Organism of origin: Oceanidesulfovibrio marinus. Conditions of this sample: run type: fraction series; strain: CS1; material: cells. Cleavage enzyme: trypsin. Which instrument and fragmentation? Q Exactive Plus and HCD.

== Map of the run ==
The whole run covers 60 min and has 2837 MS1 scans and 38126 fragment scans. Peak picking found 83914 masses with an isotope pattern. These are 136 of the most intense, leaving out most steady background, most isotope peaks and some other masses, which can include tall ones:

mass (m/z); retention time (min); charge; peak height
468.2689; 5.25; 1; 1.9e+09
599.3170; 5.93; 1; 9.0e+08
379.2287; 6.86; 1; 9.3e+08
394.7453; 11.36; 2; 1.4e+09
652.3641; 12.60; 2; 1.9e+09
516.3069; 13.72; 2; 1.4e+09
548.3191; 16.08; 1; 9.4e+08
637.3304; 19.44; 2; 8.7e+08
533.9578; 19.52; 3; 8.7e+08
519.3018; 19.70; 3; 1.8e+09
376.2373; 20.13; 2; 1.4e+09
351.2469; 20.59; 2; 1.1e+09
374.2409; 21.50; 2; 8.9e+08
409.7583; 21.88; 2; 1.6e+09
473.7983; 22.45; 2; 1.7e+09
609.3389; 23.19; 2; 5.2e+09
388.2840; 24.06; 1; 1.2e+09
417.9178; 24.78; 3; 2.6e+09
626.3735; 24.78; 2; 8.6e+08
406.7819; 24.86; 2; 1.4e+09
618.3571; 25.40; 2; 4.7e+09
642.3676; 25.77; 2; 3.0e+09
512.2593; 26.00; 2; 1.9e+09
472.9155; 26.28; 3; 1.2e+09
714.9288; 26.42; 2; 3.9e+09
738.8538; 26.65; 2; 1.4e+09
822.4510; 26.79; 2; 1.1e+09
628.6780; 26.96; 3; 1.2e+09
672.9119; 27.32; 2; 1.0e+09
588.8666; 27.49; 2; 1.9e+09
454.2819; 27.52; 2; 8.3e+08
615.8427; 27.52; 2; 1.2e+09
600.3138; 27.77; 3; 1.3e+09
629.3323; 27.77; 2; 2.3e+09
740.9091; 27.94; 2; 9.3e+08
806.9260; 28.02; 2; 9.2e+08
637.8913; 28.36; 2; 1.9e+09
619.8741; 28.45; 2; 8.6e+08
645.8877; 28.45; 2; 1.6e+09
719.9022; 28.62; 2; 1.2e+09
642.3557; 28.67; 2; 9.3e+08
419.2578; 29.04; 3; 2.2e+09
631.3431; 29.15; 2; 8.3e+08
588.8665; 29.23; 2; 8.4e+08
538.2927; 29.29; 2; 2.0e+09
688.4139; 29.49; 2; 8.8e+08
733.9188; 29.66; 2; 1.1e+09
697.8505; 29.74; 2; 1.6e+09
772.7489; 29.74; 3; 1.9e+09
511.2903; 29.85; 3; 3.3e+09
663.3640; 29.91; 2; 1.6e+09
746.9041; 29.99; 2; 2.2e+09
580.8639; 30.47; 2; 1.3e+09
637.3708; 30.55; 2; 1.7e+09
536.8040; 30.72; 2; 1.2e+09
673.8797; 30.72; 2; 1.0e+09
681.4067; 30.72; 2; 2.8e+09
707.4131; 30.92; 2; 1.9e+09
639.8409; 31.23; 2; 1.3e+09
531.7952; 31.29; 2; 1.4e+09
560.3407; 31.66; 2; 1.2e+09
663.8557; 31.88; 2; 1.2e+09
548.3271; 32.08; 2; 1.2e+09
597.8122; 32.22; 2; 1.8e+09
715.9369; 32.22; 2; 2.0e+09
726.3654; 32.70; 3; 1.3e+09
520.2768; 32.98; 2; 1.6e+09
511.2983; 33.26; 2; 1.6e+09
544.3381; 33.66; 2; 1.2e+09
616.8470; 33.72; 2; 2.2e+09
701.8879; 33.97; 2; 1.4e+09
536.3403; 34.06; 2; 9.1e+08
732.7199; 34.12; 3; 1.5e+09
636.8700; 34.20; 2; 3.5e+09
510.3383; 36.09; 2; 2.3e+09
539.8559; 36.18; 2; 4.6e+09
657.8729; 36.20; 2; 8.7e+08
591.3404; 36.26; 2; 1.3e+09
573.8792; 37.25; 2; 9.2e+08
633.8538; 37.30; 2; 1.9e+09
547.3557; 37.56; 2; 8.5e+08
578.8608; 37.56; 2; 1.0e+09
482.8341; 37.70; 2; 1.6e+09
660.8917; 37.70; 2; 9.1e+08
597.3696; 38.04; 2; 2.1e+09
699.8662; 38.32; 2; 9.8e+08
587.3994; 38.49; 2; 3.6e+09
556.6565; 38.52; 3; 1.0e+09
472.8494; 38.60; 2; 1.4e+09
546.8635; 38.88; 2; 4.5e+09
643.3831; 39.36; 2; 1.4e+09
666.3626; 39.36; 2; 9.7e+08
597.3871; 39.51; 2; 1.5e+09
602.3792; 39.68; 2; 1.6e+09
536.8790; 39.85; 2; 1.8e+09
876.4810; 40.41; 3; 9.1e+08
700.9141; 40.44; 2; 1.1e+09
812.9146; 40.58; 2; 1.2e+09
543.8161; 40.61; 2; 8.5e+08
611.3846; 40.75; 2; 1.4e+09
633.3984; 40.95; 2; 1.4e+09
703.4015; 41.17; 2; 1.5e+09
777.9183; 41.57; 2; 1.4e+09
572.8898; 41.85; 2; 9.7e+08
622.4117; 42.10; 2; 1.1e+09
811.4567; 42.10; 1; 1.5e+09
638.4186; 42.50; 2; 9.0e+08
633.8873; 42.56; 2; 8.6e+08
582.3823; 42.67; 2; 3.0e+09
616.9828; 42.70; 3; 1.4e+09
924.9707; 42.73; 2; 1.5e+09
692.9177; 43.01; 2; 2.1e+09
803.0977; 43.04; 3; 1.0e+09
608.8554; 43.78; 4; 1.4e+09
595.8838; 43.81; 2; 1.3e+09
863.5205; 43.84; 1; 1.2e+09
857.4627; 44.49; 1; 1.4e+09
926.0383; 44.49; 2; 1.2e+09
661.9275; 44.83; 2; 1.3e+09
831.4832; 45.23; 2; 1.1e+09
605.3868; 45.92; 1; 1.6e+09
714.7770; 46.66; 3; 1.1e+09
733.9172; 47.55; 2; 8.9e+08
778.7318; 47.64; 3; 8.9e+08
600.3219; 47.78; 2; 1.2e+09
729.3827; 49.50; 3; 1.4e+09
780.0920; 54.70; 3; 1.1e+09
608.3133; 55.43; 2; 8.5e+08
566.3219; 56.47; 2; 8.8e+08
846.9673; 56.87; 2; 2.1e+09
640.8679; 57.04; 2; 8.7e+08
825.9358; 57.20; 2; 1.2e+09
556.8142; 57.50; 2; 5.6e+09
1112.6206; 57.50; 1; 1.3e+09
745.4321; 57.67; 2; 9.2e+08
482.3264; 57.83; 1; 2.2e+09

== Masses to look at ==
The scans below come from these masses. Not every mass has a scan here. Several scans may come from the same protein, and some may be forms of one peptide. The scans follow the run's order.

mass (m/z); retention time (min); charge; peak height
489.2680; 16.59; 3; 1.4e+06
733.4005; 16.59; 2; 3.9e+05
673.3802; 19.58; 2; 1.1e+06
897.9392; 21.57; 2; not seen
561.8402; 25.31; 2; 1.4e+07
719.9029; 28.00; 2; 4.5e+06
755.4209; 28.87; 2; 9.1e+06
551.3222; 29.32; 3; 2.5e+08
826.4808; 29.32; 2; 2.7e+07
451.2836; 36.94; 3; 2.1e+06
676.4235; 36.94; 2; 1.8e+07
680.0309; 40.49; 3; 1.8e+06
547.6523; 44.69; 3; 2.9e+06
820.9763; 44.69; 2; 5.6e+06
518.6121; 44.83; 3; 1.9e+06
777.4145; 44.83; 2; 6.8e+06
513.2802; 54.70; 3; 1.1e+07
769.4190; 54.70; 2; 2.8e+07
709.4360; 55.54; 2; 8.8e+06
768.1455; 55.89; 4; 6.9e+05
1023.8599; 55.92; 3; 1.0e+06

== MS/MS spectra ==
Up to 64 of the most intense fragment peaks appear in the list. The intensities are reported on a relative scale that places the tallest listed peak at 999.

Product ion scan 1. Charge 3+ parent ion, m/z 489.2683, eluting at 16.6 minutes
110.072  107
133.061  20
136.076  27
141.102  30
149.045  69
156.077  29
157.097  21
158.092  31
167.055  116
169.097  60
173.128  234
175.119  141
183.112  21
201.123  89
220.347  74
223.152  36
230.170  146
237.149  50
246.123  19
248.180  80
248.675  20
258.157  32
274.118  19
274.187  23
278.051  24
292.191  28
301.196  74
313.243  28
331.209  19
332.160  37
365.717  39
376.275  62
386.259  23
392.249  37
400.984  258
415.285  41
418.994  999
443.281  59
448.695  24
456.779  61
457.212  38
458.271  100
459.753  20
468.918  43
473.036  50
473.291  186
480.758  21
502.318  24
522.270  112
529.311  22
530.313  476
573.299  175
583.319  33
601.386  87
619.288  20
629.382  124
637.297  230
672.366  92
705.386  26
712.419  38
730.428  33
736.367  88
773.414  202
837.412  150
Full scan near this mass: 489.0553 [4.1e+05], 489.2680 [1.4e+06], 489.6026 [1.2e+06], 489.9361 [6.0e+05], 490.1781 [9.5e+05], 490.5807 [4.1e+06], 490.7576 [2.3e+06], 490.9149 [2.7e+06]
Peptide candidates:
1) DK(tmt)GVTVDTM(ox)VR: 0.99
Source protein: Universal stress protein (DQK91_02470, A0A6P1ZNJ7)
Peak assignments: y1 175.119; y2 274.187; y4 522.270; y5 637.297; y6 736.367; y7 837.412; b2 473.291; b2^2 237.149; b3 530.313; b4 629.382; b5 730.428; b5^2 365.717; y1-NH3 158.092; y4-CH4SO 458.271; y5-CH4SO 573.299; y5-H2O 619.288; y6-CH4SO 672.366; y7-CH4SO 773.414; b5-H2O 712.419; a3 502.318; a4 601.386; cleaved tag 230.170

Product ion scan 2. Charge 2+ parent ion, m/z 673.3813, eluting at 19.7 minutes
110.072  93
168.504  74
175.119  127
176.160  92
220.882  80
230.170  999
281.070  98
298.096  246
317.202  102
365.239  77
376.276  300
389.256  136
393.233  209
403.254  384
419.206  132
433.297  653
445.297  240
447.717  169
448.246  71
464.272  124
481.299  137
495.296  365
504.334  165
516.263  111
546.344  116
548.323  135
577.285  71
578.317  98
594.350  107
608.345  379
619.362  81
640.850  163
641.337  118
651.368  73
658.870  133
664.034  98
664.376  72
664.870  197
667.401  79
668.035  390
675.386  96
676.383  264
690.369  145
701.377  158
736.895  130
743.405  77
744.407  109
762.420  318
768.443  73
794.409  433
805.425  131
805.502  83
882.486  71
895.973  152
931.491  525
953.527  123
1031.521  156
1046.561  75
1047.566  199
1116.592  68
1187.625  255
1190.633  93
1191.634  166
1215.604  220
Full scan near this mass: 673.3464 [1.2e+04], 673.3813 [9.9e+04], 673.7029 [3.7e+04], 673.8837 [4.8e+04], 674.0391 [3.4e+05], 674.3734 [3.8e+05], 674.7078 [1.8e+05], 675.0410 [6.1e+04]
Peptide candidates:
1) (tmt)-YANTYGAK(tmt): 0.85
2) another sequence or form: 0.15
Source protein: Uncharacterized protein (DQK91_07750, A0A6P1ZH29)
Peak assignments: y1 376.276; y3 504.334; y4 667.401; y5 768.443; y6 882.486; y7 953.527; b1 393.233; b2 464.272; b3 578.317; a1 365.239; precursor-H2O^2 664.376; precursor-NH3^2 664.870; cleaved tag 230.170

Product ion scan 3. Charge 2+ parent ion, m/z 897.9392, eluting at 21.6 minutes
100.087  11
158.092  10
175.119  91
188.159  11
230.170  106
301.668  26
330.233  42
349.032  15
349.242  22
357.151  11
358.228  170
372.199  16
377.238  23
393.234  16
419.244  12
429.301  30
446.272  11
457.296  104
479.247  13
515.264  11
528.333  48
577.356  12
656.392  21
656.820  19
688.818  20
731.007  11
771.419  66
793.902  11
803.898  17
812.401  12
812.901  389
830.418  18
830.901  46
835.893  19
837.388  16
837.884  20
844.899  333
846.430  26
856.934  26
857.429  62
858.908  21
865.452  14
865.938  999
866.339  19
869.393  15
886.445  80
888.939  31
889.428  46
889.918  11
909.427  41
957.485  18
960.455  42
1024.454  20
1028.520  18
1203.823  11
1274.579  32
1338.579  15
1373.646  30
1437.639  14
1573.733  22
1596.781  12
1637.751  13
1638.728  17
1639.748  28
Peptide candidates:
1) (tmt)-QVAQDDAASNM(ox)LMR: 0.98
Source protein: Uncharacterized protein (E8L03_05565, A0ABX6NFP7)
Peak assignments: y1 175.119; y3 419.244; y8 909.427; y9 1024.454; y12 1338.579; y13 1437.639; b1 358.228; b2 457.296; b3 528.333; b4 656.392; b5 771.419; b6 886.445; b7 957.485; b8 1028.520; y1-NH3 158.092; y9-CH4SO 960.455; y12-CH4SO 1274.579; y13-CH4SO 1373.646; a1 330.233; a2 429.301; precursor-CH4SO^2 865.938; precursor-H2O^2 888.939; precursor-NH3^2 889.428; cleaved tag 230.170

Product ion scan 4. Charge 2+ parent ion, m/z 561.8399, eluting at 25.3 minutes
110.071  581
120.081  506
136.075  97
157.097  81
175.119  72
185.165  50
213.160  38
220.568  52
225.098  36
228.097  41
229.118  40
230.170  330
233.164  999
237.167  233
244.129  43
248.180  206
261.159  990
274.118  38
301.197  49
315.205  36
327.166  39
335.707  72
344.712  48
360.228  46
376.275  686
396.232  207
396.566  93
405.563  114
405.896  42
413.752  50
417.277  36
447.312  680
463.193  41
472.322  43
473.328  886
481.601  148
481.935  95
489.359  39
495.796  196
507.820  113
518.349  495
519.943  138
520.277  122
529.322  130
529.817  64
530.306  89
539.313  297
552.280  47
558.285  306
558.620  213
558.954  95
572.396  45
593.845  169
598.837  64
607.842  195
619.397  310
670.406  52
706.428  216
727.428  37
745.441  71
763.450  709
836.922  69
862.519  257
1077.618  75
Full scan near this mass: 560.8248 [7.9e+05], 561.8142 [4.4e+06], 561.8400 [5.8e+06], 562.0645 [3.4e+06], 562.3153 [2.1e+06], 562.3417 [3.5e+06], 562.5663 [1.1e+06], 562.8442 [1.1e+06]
Peptide candidates:
1) FLVGSTAAK(tmt): 0.99
Source protein: Universal stress protein (DQK91_02470, A0A6P1ZNJ7)
Peak assignments: y1 376.275; y2 447.312; y3 518.349; y4 619.397; y5 706.428; y6 763.450; y7 862.519; b2 261.159; b3 360.228; y4-H2O^2 301.197; y5-H2O^2 344.712; y6-H2O 745.441; a2 233.164; internal VG 157.097; internal LV-CO 185.165; internal LV 213.160; internal VGS 244.129; immonium F 120.081; cleaved tag 230.170

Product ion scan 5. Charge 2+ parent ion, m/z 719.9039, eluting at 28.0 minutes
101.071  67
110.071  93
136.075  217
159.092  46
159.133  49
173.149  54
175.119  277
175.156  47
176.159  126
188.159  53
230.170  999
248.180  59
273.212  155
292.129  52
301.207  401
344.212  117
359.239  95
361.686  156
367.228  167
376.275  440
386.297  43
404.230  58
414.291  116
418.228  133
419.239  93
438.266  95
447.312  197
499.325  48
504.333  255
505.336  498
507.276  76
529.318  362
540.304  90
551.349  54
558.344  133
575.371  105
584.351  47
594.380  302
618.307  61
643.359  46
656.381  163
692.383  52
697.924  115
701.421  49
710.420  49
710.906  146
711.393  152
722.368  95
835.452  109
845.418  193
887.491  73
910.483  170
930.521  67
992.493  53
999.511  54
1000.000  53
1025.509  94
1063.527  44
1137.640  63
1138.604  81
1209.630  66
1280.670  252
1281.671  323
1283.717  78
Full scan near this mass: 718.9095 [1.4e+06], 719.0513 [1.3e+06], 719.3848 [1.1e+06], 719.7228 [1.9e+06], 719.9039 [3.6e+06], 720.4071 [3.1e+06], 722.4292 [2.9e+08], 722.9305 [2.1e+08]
Peptide candidates:
1) (tmt)-AIDNSDFAK(tmt): 0.99
Source protein: Universal stress protein (DQK91_02470, A0A6P1ZNJ7)
Peak assignments: y1 376.275; y2 447.312; y3 594.380; y6 910.483; y7 1025.509; b1 301.207; b2 414.291; b3 529.318; b4 643.359; b6 845.418; b7 992.493; b8 1063.527; y4-NH3 692.383; a1 273.212; a2 386.297; precursor-NH3^2 711.393; cleaved tag 230.170

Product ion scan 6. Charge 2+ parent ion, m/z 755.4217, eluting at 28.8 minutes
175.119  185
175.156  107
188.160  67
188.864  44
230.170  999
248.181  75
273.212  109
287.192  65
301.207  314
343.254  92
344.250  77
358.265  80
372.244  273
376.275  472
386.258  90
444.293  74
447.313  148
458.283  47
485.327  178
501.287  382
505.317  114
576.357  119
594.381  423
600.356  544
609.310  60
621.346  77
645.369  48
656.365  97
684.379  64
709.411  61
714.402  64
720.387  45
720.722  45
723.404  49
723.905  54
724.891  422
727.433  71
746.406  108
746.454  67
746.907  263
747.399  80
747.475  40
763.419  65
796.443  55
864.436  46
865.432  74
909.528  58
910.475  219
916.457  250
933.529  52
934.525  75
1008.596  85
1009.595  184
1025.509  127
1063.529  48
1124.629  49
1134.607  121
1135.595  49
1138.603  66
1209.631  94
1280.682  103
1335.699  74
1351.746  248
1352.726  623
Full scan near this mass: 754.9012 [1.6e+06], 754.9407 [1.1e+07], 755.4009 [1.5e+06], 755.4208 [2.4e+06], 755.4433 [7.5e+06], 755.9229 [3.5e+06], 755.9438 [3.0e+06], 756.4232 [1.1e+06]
Compared with scan 5, this peptide measures about 71.04 Da heavier. Shared peaks include that scan's b1, y1, y2, y3, y6 and y7. Shifted by that mass: scan 5's b2 to 485.327 (b3 here), b3 to 600.356 (b4 here), b4 to 714.402 (b5 here), b6 to 916.457 (b7 here), b7 to 1063.529 (b8 here).
Peptide candidates:
1) (tmt)-AAIDNSDFAK(tmt): 0.99
Source protein: Universal stress protein (DQK91_02470, A0A6P1ZNJ7)
Peak assignments: y1 376.275; y2 447.313; y3 594.381; y4 709.411; y5 796.443; y6 910.475; y7 1025.509; y8 1138.603; y9 1209.631; b1 301.207; b2 372.244; b3 485.327; b4 600.356; b5 714.402; b7 916.457; b8 1063.529; y1-H2O 358.265; a1 273.212; a2 344.250; precursor-NH3^2 746.907; cleaved tag 230.170

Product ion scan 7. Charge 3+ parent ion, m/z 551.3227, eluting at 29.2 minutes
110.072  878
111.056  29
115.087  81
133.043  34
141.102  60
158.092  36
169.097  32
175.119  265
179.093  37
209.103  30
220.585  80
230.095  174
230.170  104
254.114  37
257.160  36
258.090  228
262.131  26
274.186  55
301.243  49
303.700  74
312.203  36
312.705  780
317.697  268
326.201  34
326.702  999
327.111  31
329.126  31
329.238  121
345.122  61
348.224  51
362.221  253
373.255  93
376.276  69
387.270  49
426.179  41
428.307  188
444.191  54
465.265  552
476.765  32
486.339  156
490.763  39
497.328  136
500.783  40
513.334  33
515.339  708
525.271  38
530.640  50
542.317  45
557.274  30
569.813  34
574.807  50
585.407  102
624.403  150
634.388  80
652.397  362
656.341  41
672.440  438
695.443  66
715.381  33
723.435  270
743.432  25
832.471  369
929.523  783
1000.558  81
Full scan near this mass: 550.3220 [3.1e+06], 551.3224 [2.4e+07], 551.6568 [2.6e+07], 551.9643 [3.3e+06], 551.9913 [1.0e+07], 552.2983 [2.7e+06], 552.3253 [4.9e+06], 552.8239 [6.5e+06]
Peptide candidates:
1) (tmt)-VVSHAPC(cam)SVLVVR: 0.99
Source protein: Universal stress protein (DQK91_02470, A0A6P1ZNJ7)
Peak assignments: y1 175.119; y2 274.186; y3 373.255; y4 486.339; y5 585.407; y6 672.440; y7 832.471; y8 929.523; y8^2 465.265; y9 1000.558; y9^2 500.783; b1 329.238; b2 428.307; b3 515.339; b4 652.397; b4^2 326.702; b5 723.435; b5^2 362.221; b7^2 490.763; y1-NH3 158.092; y2-NH3 257.160; b3-H2O 497.328; b4-H2O 634.388; b4-H2O^2 317.697; b8-H2O^2 525.271; b9-H2O^2 574.807; a1 301.243; a4 624.403; a5 695.443; internal AP-CO 141.102; internal AP 169.097; internal HA 209.103; internal PC(cam)-CO 230.095; internal PC(cam) 258.090; internal PC(cam)S-H2O 327.111; internal APC(cam) 329.126; internal PC(cam)S 345.122; internal PC(cam)SV 444.191; internal PC(cam)SVL 557.274; internal PC(cam)SVLV 656.341; immonium H 110.072; immonium C(cam) 133.043; cleaved tag 230.170

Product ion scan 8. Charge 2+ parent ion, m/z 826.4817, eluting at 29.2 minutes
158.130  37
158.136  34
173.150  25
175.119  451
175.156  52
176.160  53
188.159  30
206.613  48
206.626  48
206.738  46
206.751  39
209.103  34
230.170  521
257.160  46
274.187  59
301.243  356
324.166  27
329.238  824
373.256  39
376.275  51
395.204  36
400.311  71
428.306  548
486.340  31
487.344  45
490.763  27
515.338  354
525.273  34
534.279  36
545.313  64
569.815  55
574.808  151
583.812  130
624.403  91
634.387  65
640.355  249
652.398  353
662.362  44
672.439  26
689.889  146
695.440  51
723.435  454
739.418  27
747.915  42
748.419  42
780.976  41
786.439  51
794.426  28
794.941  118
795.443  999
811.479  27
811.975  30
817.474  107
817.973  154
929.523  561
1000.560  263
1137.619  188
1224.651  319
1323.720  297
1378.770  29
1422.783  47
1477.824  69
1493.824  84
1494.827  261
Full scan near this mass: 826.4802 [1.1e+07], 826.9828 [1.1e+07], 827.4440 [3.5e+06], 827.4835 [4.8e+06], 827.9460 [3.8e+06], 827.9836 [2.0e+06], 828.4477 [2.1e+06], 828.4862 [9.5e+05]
Same neutral mass as scan 7, at another charge and at about the same time. The peaks in common include that scan's b7^2, y1, y2, y3, y4, y6, y8 and y9.
Peptide candidates:
1) (tmt)-VVSHAPC(cam)SVLVVR: 0.99
Source protein: Universal stress protein (DQK91_02470, A0A6P1ZNJ7)
Peak assignments: y1 175.119; y2 274.187; y3 373.256; y4 486.340; y6 672.439; y8 929.523; y9 1000.560; y10 1137.619; y11 1224.651; y12 1323.720; y12^2 662.362; b1 329.238; b2 428.306; b3 515.338; b4 652.398; b5 723.435; b7^2 490.763; b8^2 534.279; b9^2 583.812; b10^2 640.355; b11 1378.770; b11^2 689.889; b12^2 739.418; y2-NH3 257.160; b4-H2O 634.387; b8-H2O^2 525.273; b9-H2O^2 574.808; a1 301.243; a2 400.311; a3 487.344; a4 624.403; a5 695.440; precursor-H2O^2 817.474; precursor-NH3^2 817.973; internal HA 209.103; internal VSH 324.166; internal VSHA 395.204; cleaved tag 230.170

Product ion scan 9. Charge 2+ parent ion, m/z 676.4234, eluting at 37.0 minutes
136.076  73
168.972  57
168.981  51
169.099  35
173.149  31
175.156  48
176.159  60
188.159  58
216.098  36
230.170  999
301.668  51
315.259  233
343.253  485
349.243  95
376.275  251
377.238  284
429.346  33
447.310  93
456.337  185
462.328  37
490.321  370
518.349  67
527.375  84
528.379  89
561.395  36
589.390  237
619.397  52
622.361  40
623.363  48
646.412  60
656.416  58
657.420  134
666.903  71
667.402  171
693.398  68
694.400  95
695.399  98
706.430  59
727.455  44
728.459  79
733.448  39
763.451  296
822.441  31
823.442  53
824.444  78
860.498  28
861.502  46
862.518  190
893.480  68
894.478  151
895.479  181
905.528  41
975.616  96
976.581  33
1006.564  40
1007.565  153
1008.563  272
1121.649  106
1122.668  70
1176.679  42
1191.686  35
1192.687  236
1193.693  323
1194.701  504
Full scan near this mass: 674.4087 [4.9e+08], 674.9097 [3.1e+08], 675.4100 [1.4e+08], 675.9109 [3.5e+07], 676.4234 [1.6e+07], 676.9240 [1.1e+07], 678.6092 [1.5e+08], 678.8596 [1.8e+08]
Relative to scan 4, this peptide measures about 229.17 Da heavier. Shared peaks include that scan's y1, y2, y3, y4, y5, y6 and y7. Shifted by that mass: that scan's b2 to 490.321, b3 to 589.390.
Peptide candidates:
1) (tmt)-FLVGSTAAK(tmt): 0.99
Source protein: Universal stress protein (DQK91_02470, A0A6P1ZNJ7)
Peak assignments: y1 376.275; y2 447.310; y3 518.349; y4 619.397; y5 706.430; y6 763.451; y7 862.518; b1 377.238; b2 490.321; b3 589.390; b4 646.412; b5 733.448; b7 905.528; a1 349.243; a2 462.328; a3 561.395; cleaved tag 230.170

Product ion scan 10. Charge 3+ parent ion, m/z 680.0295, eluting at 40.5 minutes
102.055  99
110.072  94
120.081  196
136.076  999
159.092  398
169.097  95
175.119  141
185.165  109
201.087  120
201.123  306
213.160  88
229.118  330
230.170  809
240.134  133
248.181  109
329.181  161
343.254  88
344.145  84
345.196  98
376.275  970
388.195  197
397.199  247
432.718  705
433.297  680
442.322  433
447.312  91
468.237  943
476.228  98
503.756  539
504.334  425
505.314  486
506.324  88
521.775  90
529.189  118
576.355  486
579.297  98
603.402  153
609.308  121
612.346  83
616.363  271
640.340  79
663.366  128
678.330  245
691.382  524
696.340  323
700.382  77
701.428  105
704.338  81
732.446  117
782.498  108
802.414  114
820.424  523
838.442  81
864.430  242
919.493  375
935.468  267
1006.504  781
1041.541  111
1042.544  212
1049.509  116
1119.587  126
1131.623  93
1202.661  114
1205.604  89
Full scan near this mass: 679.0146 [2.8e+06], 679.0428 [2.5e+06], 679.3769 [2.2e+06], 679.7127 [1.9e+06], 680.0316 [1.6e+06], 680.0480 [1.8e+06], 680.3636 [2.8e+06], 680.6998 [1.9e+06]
Peptide candidates:
1) (tmt)-ESYSPAAAIVEDAEK(tmt): 0.99
Source protein: Universal stress protein (DQK91_02470, A0A6P1ZNJ7)
Peak assignments: y1 376.275; y2 505.314; y3 576.355; y4 691.382; y5 820.424; y6 919.493; b3 609.308; b4 696.340; b6 864.430; b7 935.468; b8 1006.504; b9 1119.587; y5-H2O 802.414; y11-NH3^2 663.366; b4-H2O 678.330; internal PAA 240.134; internal VED 344.145; immonium E 102.055; immonium Y 136.076; cleaved tag 230.170

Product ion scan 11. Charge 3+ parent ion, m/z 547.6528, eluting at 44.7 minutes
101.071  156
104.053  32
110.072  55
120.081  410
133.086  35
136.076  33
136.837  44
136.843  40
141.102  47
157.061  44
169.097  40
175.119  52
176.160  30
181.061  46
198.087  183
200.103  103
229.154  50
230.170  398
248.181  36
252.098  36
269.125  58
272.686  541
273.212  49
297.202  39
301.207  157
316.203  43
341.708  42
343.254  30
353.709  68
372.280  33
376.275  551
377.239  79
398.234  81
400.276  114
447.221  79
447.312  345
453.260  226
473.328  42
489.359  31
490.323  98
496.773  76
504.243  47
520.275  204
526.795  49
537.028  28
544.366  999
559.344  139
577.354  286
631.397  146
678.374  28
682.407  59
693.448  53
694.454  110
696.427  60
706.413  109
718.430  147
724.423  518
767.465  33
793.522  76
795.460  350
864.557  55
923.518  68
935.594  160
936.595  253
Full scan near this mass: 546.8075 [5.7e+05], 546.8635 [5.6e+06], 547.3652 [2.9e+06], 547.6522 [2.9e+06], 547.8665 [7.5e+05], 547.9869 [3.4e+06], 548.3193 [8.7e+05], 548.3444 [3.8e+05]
Peptide candidates:
1) (tmt)-FLSFAQSSPAK(tmt): 0.99
Source protein: Uncharacterized protein (DQK91_07750, A0A6P1ZH29)
Peak assignments: y1 376.275; y2 447.312; y3 544.366; y3^2 272.686; y4 631.397; y4^2 316.203; y5 718.430; b1 377.239; b2 490.323; b3 577.354; b4 724.423; b5 795.460; b6 923.518; b3-H2O 559.344; b4-H2O 706.413; a4 696.427; a5 767.465; internal PA-CO 141.102; internal PA 169.097; internal AQ 200.103; immonium Q 101.071; immonium F 120.081; cleaved tag 230.170

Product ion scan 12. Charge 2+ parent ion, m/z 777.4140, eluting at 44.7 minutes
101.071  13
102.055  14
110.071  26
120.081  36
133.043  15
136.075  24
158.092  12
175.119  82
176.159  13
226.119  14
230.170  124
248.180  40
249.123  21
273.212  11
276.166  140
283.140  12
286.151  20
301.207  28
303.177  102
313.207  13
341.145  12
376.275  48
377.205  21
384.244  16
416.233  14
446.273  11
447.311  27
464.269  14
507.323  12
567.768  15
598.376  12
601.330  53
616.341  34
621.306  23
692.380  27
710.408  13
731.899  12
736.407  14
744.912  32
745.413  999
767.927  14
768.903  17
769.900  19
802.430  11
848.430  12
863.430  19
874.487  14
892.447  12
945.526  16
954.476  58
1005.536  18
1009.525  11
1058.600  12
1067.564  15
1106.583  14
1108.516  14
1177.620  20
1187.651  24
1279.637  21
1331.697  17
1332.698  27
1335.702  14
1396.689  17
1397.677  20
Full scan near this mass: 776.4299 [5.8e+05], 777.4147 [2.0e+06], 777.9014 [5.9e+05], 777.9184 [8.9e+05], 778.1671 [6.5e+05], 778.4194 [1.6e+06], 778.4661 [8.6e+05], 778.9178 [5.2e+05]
Peptide candidates:
1) (tmt)-M(ox)ATLFEALEQR: 0.99
Source protein: Uncharacterized protein (E8L03_05565, A0ABX6NFP7)
Peak assignments: y1 175.119; y2 303.177; y5 616.341; y7 892.447; y8 1005.536; y9 1106.583; y10 1177.620; b1 377.205; b7 1009.525; y1-NH3 158.092; y2-NH3 286.151; b2-CH4SO 384.244; b4-CH4SO 598.376; b6-CH4SO 874.487; b7-CH4SO 945.526; b8-CH4SO 1058.600; b9-CH4SO 1187.651; precursor-CH4SO^2 745.413; precursor-NH3^2 768.903; immonium Q 101.071; immonium E 102.055; immonium F 120.081; cleaved tag 230.170

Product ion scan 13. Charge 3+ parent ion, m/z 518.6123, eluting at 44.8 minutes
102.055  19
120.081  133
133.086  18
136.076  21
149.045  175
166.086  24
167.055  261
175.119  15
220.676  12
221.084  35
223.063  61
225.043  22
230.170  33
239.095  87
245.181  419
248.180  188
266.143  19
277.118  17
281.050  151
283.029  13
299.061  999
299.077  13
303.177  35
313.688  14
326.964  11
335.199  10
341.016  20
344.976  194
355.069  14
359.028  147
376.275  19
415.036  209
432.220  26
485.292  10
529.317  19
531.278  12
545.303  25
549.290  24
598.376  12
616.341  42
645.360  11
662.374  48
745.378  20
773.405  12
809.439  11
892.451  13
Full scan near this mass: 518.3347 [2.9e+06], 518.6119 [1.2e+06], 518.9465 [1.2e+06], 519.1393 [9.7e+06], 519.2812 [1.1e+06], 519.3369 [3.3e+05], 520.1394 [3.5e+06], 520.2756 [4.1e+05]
Same neutral mass as scan 12, at another charge and at about the same time. The peaks in common include that scan's y1, y2, y5 and y7.
Peptide candidates:
1) (tmt)-M(ox)ATLFEALEQR: 0.90
Source protein: Uncharacterized protein (E8L03_05565, A0ABX6NFP7)
Peak assignments: y1 175.119; y2 303.177; y3 432.220; y4 545.303; y5 616.341; y6 745.378; y7 892.451; b3 549.290; b4 662.374; b5 809.439; b3-CH4SO 485.292; b3-H2O 531.278; b4-CH4SO 598.376; immonium E 102.055; immonium F 120.081; cleaved tag 230.170

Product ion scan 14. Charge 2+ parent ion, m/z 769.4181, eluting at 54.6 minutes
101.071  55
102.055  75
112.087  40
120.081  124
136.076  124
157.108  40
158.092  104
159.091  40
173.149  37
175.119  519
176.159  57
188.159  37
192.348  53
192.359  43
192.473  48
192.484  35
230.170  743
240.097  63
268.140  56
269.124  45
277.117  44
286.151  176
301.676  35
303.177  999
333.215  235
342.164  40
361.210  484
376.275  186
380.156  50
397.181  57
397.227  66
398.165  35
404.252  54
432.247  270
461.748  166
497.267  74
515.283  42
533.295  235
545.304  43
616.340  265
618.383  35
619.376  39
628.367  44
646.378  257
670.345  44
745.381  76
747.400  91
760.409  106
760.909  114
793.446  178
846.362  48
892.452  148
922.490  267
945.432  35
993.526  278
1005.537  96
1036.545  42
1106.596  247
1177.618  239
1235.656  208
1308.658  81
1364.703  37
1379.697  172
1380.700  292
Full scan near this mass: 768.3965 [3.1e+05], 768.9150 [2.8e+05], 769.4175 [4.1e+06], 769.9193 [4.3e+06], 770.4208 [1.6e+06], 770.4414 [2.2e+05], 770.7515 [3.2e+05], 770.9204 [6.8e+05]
Relative to scan 12, this peptide measures about 15.99 Da lighter. Recurring here: scan 12's y1, y2, y5, y7, y8 and y10. Moved by the same mass: scan 12's b1 to 361.210, b7 to 993.526.
Peptide candidates:
1) (tmt)-MATLFEALEQR: 0.99
Source protein: Uncharacterized protein (E8L03_05565, A0ABX6NFP7)
Peak assignments: y1 175.119; y2 303.177; y4 545.304; y5 616.340; y6 745.381; y7 892.452; y8 1005.537; y10 1177.618; b1 361.210; b2 432.247; b3 533.295; b4 646.378; b5 793.446; b6 922.490; b7 993.526; b9 1235.656; y1-H2O 157.108; y1-NH3 158.092; y2-NH3 286.151; b3-H2O 515.283; b4-H2O 628.367; a1 333.215; a2 404.252; a4 618.383; precursor-H2O^2 760.409; internal FE 277.117; immonium Q 101.071; immonium E 102.055; immonium R-NH3 112.087; immonium F 120.081; cleaved tag 230.170; precursor-H2O^2 isotope 760.909

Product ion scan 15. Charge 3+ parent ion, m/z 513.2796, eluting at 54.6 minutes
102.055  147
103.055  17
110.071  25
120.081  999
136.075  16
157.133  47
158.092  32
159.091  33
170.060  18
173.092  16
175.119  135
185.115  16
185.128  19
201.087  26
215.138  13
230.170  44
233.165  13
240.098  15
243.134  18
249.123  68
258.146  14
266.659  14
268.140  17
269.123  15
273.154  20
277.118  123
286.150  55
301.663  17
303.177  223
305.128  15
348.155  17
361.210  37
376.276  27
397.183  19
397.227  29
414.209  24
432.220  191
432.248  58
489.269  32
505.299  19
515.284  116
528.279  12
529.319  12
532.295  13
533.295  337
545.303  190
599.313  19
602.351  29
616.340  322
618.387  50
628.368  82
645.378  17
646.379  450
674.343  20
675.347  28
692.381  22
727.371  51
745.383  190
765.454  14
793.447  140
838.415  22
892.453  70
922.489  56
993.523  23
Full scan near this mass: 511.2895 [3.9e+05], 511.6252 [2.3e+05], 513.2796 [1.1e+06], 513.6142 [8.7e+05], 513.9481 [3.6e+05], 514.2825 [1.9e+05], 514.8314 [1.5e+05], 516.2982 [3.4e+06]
Same neutral mass as scan 14, in a different charge state and at about the same time. The peaks in common include scan 14's b6, b7, y1, y2, y4, y5, y6 and y7.
Peptide candidates:
1) (tmt)-MATLFEALEQR: 0.99
Source protein: Uncharacterized protein (E8L03_05565, A0ABX6NFP7)
Peak assignments: y1 175.119; y2 303.177; y3 432.220; y4 545.303; y4^2 273.154; y5 616.340; y6 745.383; y7 892.453; b1 361.210; b2 432.248; b3 533.295; b4 646.379; b5 793.447; b6 922.489; b7 993.523; y1-NH3 158.092; y2-NH3 286.150; y3-H2O 414.209; y4-NH3 528.279; y5-NH3 599.313; y6-H2O 727.371; b3-H2O 515.284; b4-H2O 628.368; a3 505.299; a4 618.387; a5 765.454; internal AL-CO 157.133; internal AT 173.092; internal AL 185.128; internal EA 201.087; internal TL 215.138; internal LE 243.134; internal FE-CO 249.123; internal FE 277.118; internal FEA 348.155; immonium E 102.055; immonium F 120.081; cleaved tag 230.170

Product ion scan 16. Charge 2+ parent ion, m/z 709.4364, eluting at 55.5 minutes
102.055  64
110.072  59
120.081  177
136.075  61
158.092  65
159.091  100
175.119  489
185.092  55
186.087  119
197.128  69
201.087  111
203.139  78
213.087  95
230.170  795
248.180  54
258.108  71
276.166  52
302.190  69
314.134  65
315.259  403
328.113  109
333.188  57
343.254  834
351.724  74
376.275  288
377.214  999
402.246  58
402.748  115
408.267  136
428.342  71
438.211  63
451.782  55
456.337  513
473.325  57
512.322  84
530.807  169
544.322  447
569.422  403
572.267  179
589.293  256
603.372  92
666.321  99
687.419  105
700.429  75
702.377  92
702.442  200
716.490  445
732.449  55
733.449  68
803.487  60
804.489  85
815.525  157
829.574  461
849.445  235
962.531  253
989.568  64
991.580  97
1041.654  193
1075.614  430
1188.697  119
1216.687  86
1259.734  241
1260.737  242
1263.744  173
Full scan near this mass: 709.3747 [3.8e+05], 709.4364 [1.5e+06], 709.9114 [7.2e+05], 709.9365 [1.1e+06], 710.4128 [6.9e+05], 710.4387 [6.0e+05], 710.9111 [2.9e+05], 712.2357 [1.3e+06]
Peptide candidates:
1) (tmt)-IILFIPDTTR: 0.99
Source protein: Uncharacterized protein (DQK91_07750, A0A6P1ZH29)
Peak assignments: y1 175.119; y2 276.166; y3 377.214; y5 589.293; y6 702.377; y7 849.445; y8 962.531; y9 1075.614; b1 343.254; b2 456.337; b3 569.422; b4 716.490; b5 829.574; b7 1041.654; y1-NH3 158.092; y5-NH3 572.267; a1 315.259; a2 428.342; precursor-H2O^2 700.429; internal PD-CO 185.092; internal PD 213.087; internal PDT 314.134; immonium F 120.081; cleaved tag 230.170

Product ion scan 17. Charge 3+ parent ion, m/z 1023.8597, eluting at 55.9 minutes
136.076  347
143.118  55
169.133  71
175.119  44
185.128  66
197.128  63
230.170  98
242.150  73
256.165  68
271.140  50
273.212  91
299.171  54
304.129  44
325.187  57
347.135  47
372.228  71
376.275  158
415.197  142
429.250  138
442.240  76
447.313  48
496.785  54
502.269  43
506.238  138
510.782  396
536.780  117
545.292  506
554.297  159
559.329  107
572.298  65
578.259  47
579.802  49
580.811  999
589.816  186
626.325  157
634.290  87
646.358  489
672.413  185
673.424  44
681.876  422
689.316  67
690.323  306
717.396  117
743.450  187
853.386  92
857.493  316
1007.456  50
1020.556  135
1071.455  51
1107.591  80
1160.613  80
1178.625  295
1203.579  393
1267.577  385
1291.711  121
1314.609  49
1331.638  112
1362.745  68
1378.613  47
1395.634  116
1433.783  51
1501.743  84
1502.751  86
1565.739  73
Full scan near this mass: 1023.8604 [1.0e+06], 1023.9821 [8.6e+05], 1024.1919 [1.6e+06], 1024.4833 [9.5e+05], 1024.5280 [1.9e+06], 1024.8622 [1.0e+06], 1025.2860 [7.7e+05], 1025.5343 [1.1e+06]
Peptide candidates:
1) (tmt)-ESILANYSAIAAAGIQPVW(diox)YPSPSM(ox)R: 0.90
Source protein: Uncharacterized protein (E8L03_05565, A0ABX6NFP7)
Peak assignments: y1 175.119; y4 506.238; y6 690.323; y7 853.386; y8 1071.455; y10 1267.577; y10^2 634.290; y11 1395.634; y13 1565.739; b3 559.329; b4 672.413; b5 743.450; b6 857.493; b7 1020.556; b8 1107.591; b9 1178.625; b10 1291.711; b11 1362.745; b12 1433.783; y4-CH4SO 442.240; y6-CH4SO 626.325; y8-CH4SO 1007.456; y10-CH4SO 1203.579; y11-CH4SO 1331.638; y11-NH3 1378.613; y11-H2O^2 689.316; y13-CH4SO 1501.743; b9-H2O 1160.613; internal AGI 242.150; internal AIA 256.165; internal AAAG 271.140; internal LAN 299.171; internal QPV 325.187; internal PVW(diox) 415.197; internal PVW(diox)Y 578.259; immonium Y 136.076; cleaved tag 230.170; y13-CH4SO isotope 1502.751

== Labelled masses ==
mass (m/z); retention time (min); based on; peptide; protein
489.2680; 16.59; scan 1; DK(tmt)GVTVDTM(ox)VR; Universal stress protein (A0A6P1ZNJ7)
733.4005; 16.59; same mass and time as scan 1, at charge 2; DK(tmt)GVTVDTM(ox)VR; Universal stress protein (A0A6P1ZNJ7)
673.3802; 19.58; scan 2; (tmt)-YANTYGAK(tmt); Uncharacterized protein (A0A6P1ZH29)
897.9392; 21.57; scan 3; (tmt)-QVAQDDAASNM(ox)LMR; Uncharacterized protein (A0ABX6NFP7)
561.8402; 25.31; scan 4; FLVGSTAAK(tmt); Universal stress protein (A0A6P1ZNJ7)
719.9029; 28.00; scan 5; (tmt)-AIDNSDFAK(tmt); Universal stress protein (A0A6P1ZNJ7)
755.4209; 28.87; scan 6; (tmt)-AAIDNSDFAK(tmt); Universal stress protein (A0A6P1ZNJ7)
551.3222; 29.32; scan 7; (tmt)-VVSHAPC(cam)SVLVVR; Universal stress protein (A0A6P1ZNJ7)
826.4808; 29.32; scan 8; (tmt)-VVSHAPC(cam)SVLVVR; Universal stress protein (A0A6P1ZNJ7)
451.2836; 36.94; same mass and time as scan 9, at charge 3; (tmt)-FLVGSTAAK(tmt); Universal stress protein (A0A6P1ZNJ7)
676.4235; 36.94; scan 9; (tmt)-FLVGSTAAK(tmt); Universal stress protein (A0A6P1ZNJ7)
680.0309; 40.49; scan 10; (tmt)-ESYSPAAAIVEDAEK(tmt); Universal stress protein (A0A6P1ZNJ7)
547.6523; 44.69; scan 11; (tmt)-FLSFAQSSPAK(tmt); Uncharacterized protein (A0A6P1ZH29)
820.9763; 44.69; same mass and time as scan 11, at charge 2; (tmt)-FLSFAQSSPAK(tmt); Uncharacterized protein (A0A6P1ZH29)
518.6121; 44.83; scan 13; (tmt)-M(ox)ATLFEALEQR; Uncharacterized protein (A0ABX6NFP7)
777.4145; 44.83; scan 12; (tmt)-M(ox)ATLFEALEQR; Uncharacterized protein (A0ABX6NFP7)
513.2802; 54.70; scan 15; (tmt)-MATLFEALEQR; Uncharacterized protein (A0ABX6NFP7)
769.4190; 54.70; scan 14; (tmt)-MATLFEALEQR; Uncharacterized protein (A0ABX6NFP7)
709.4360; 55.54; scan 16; (tmt)-IILFIPDTTR; Uncharacterized protein (A0A6P1ZH29)
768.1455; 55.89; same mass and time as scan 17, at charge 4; (tmt)-ESILANYSAIAAAGIQPVW(diox)YPSPSM(ox)R; Uncharacterized protein (A0ABX6NFP7)
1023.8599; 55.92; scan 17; (tmt)-ESILANYSAIAAAGIQPVW(diox)YPSPSM(ox)R; Uncharacterized protein (A0ABX6NFP7)

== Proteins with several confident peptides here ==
- Scans 1, 4, 5, 6, 7, 8, 9 and 10: 6 peptides of Universal stress protein (DQK91_02470, A0A6P1ZNJ7). These scans cover residues 5-14, 74-99 and 118-139 of its 139 residues.
- Scans 2, 11 and 16: 3 peptides of Uncharacterized protein (DQK91_07750, A0A6P1ZH29). These scans cover residues 243-253, 269-276 and 393-402 of its 541 residues.
- Scans 3, 12, 13, 14, 15 and 17: 3 peptides of Uncharacterized protein (E8L03_05565, A0ABX6NFP7). These scans cover residues 53-66, 109-119 and 216-241 of its 311 residues.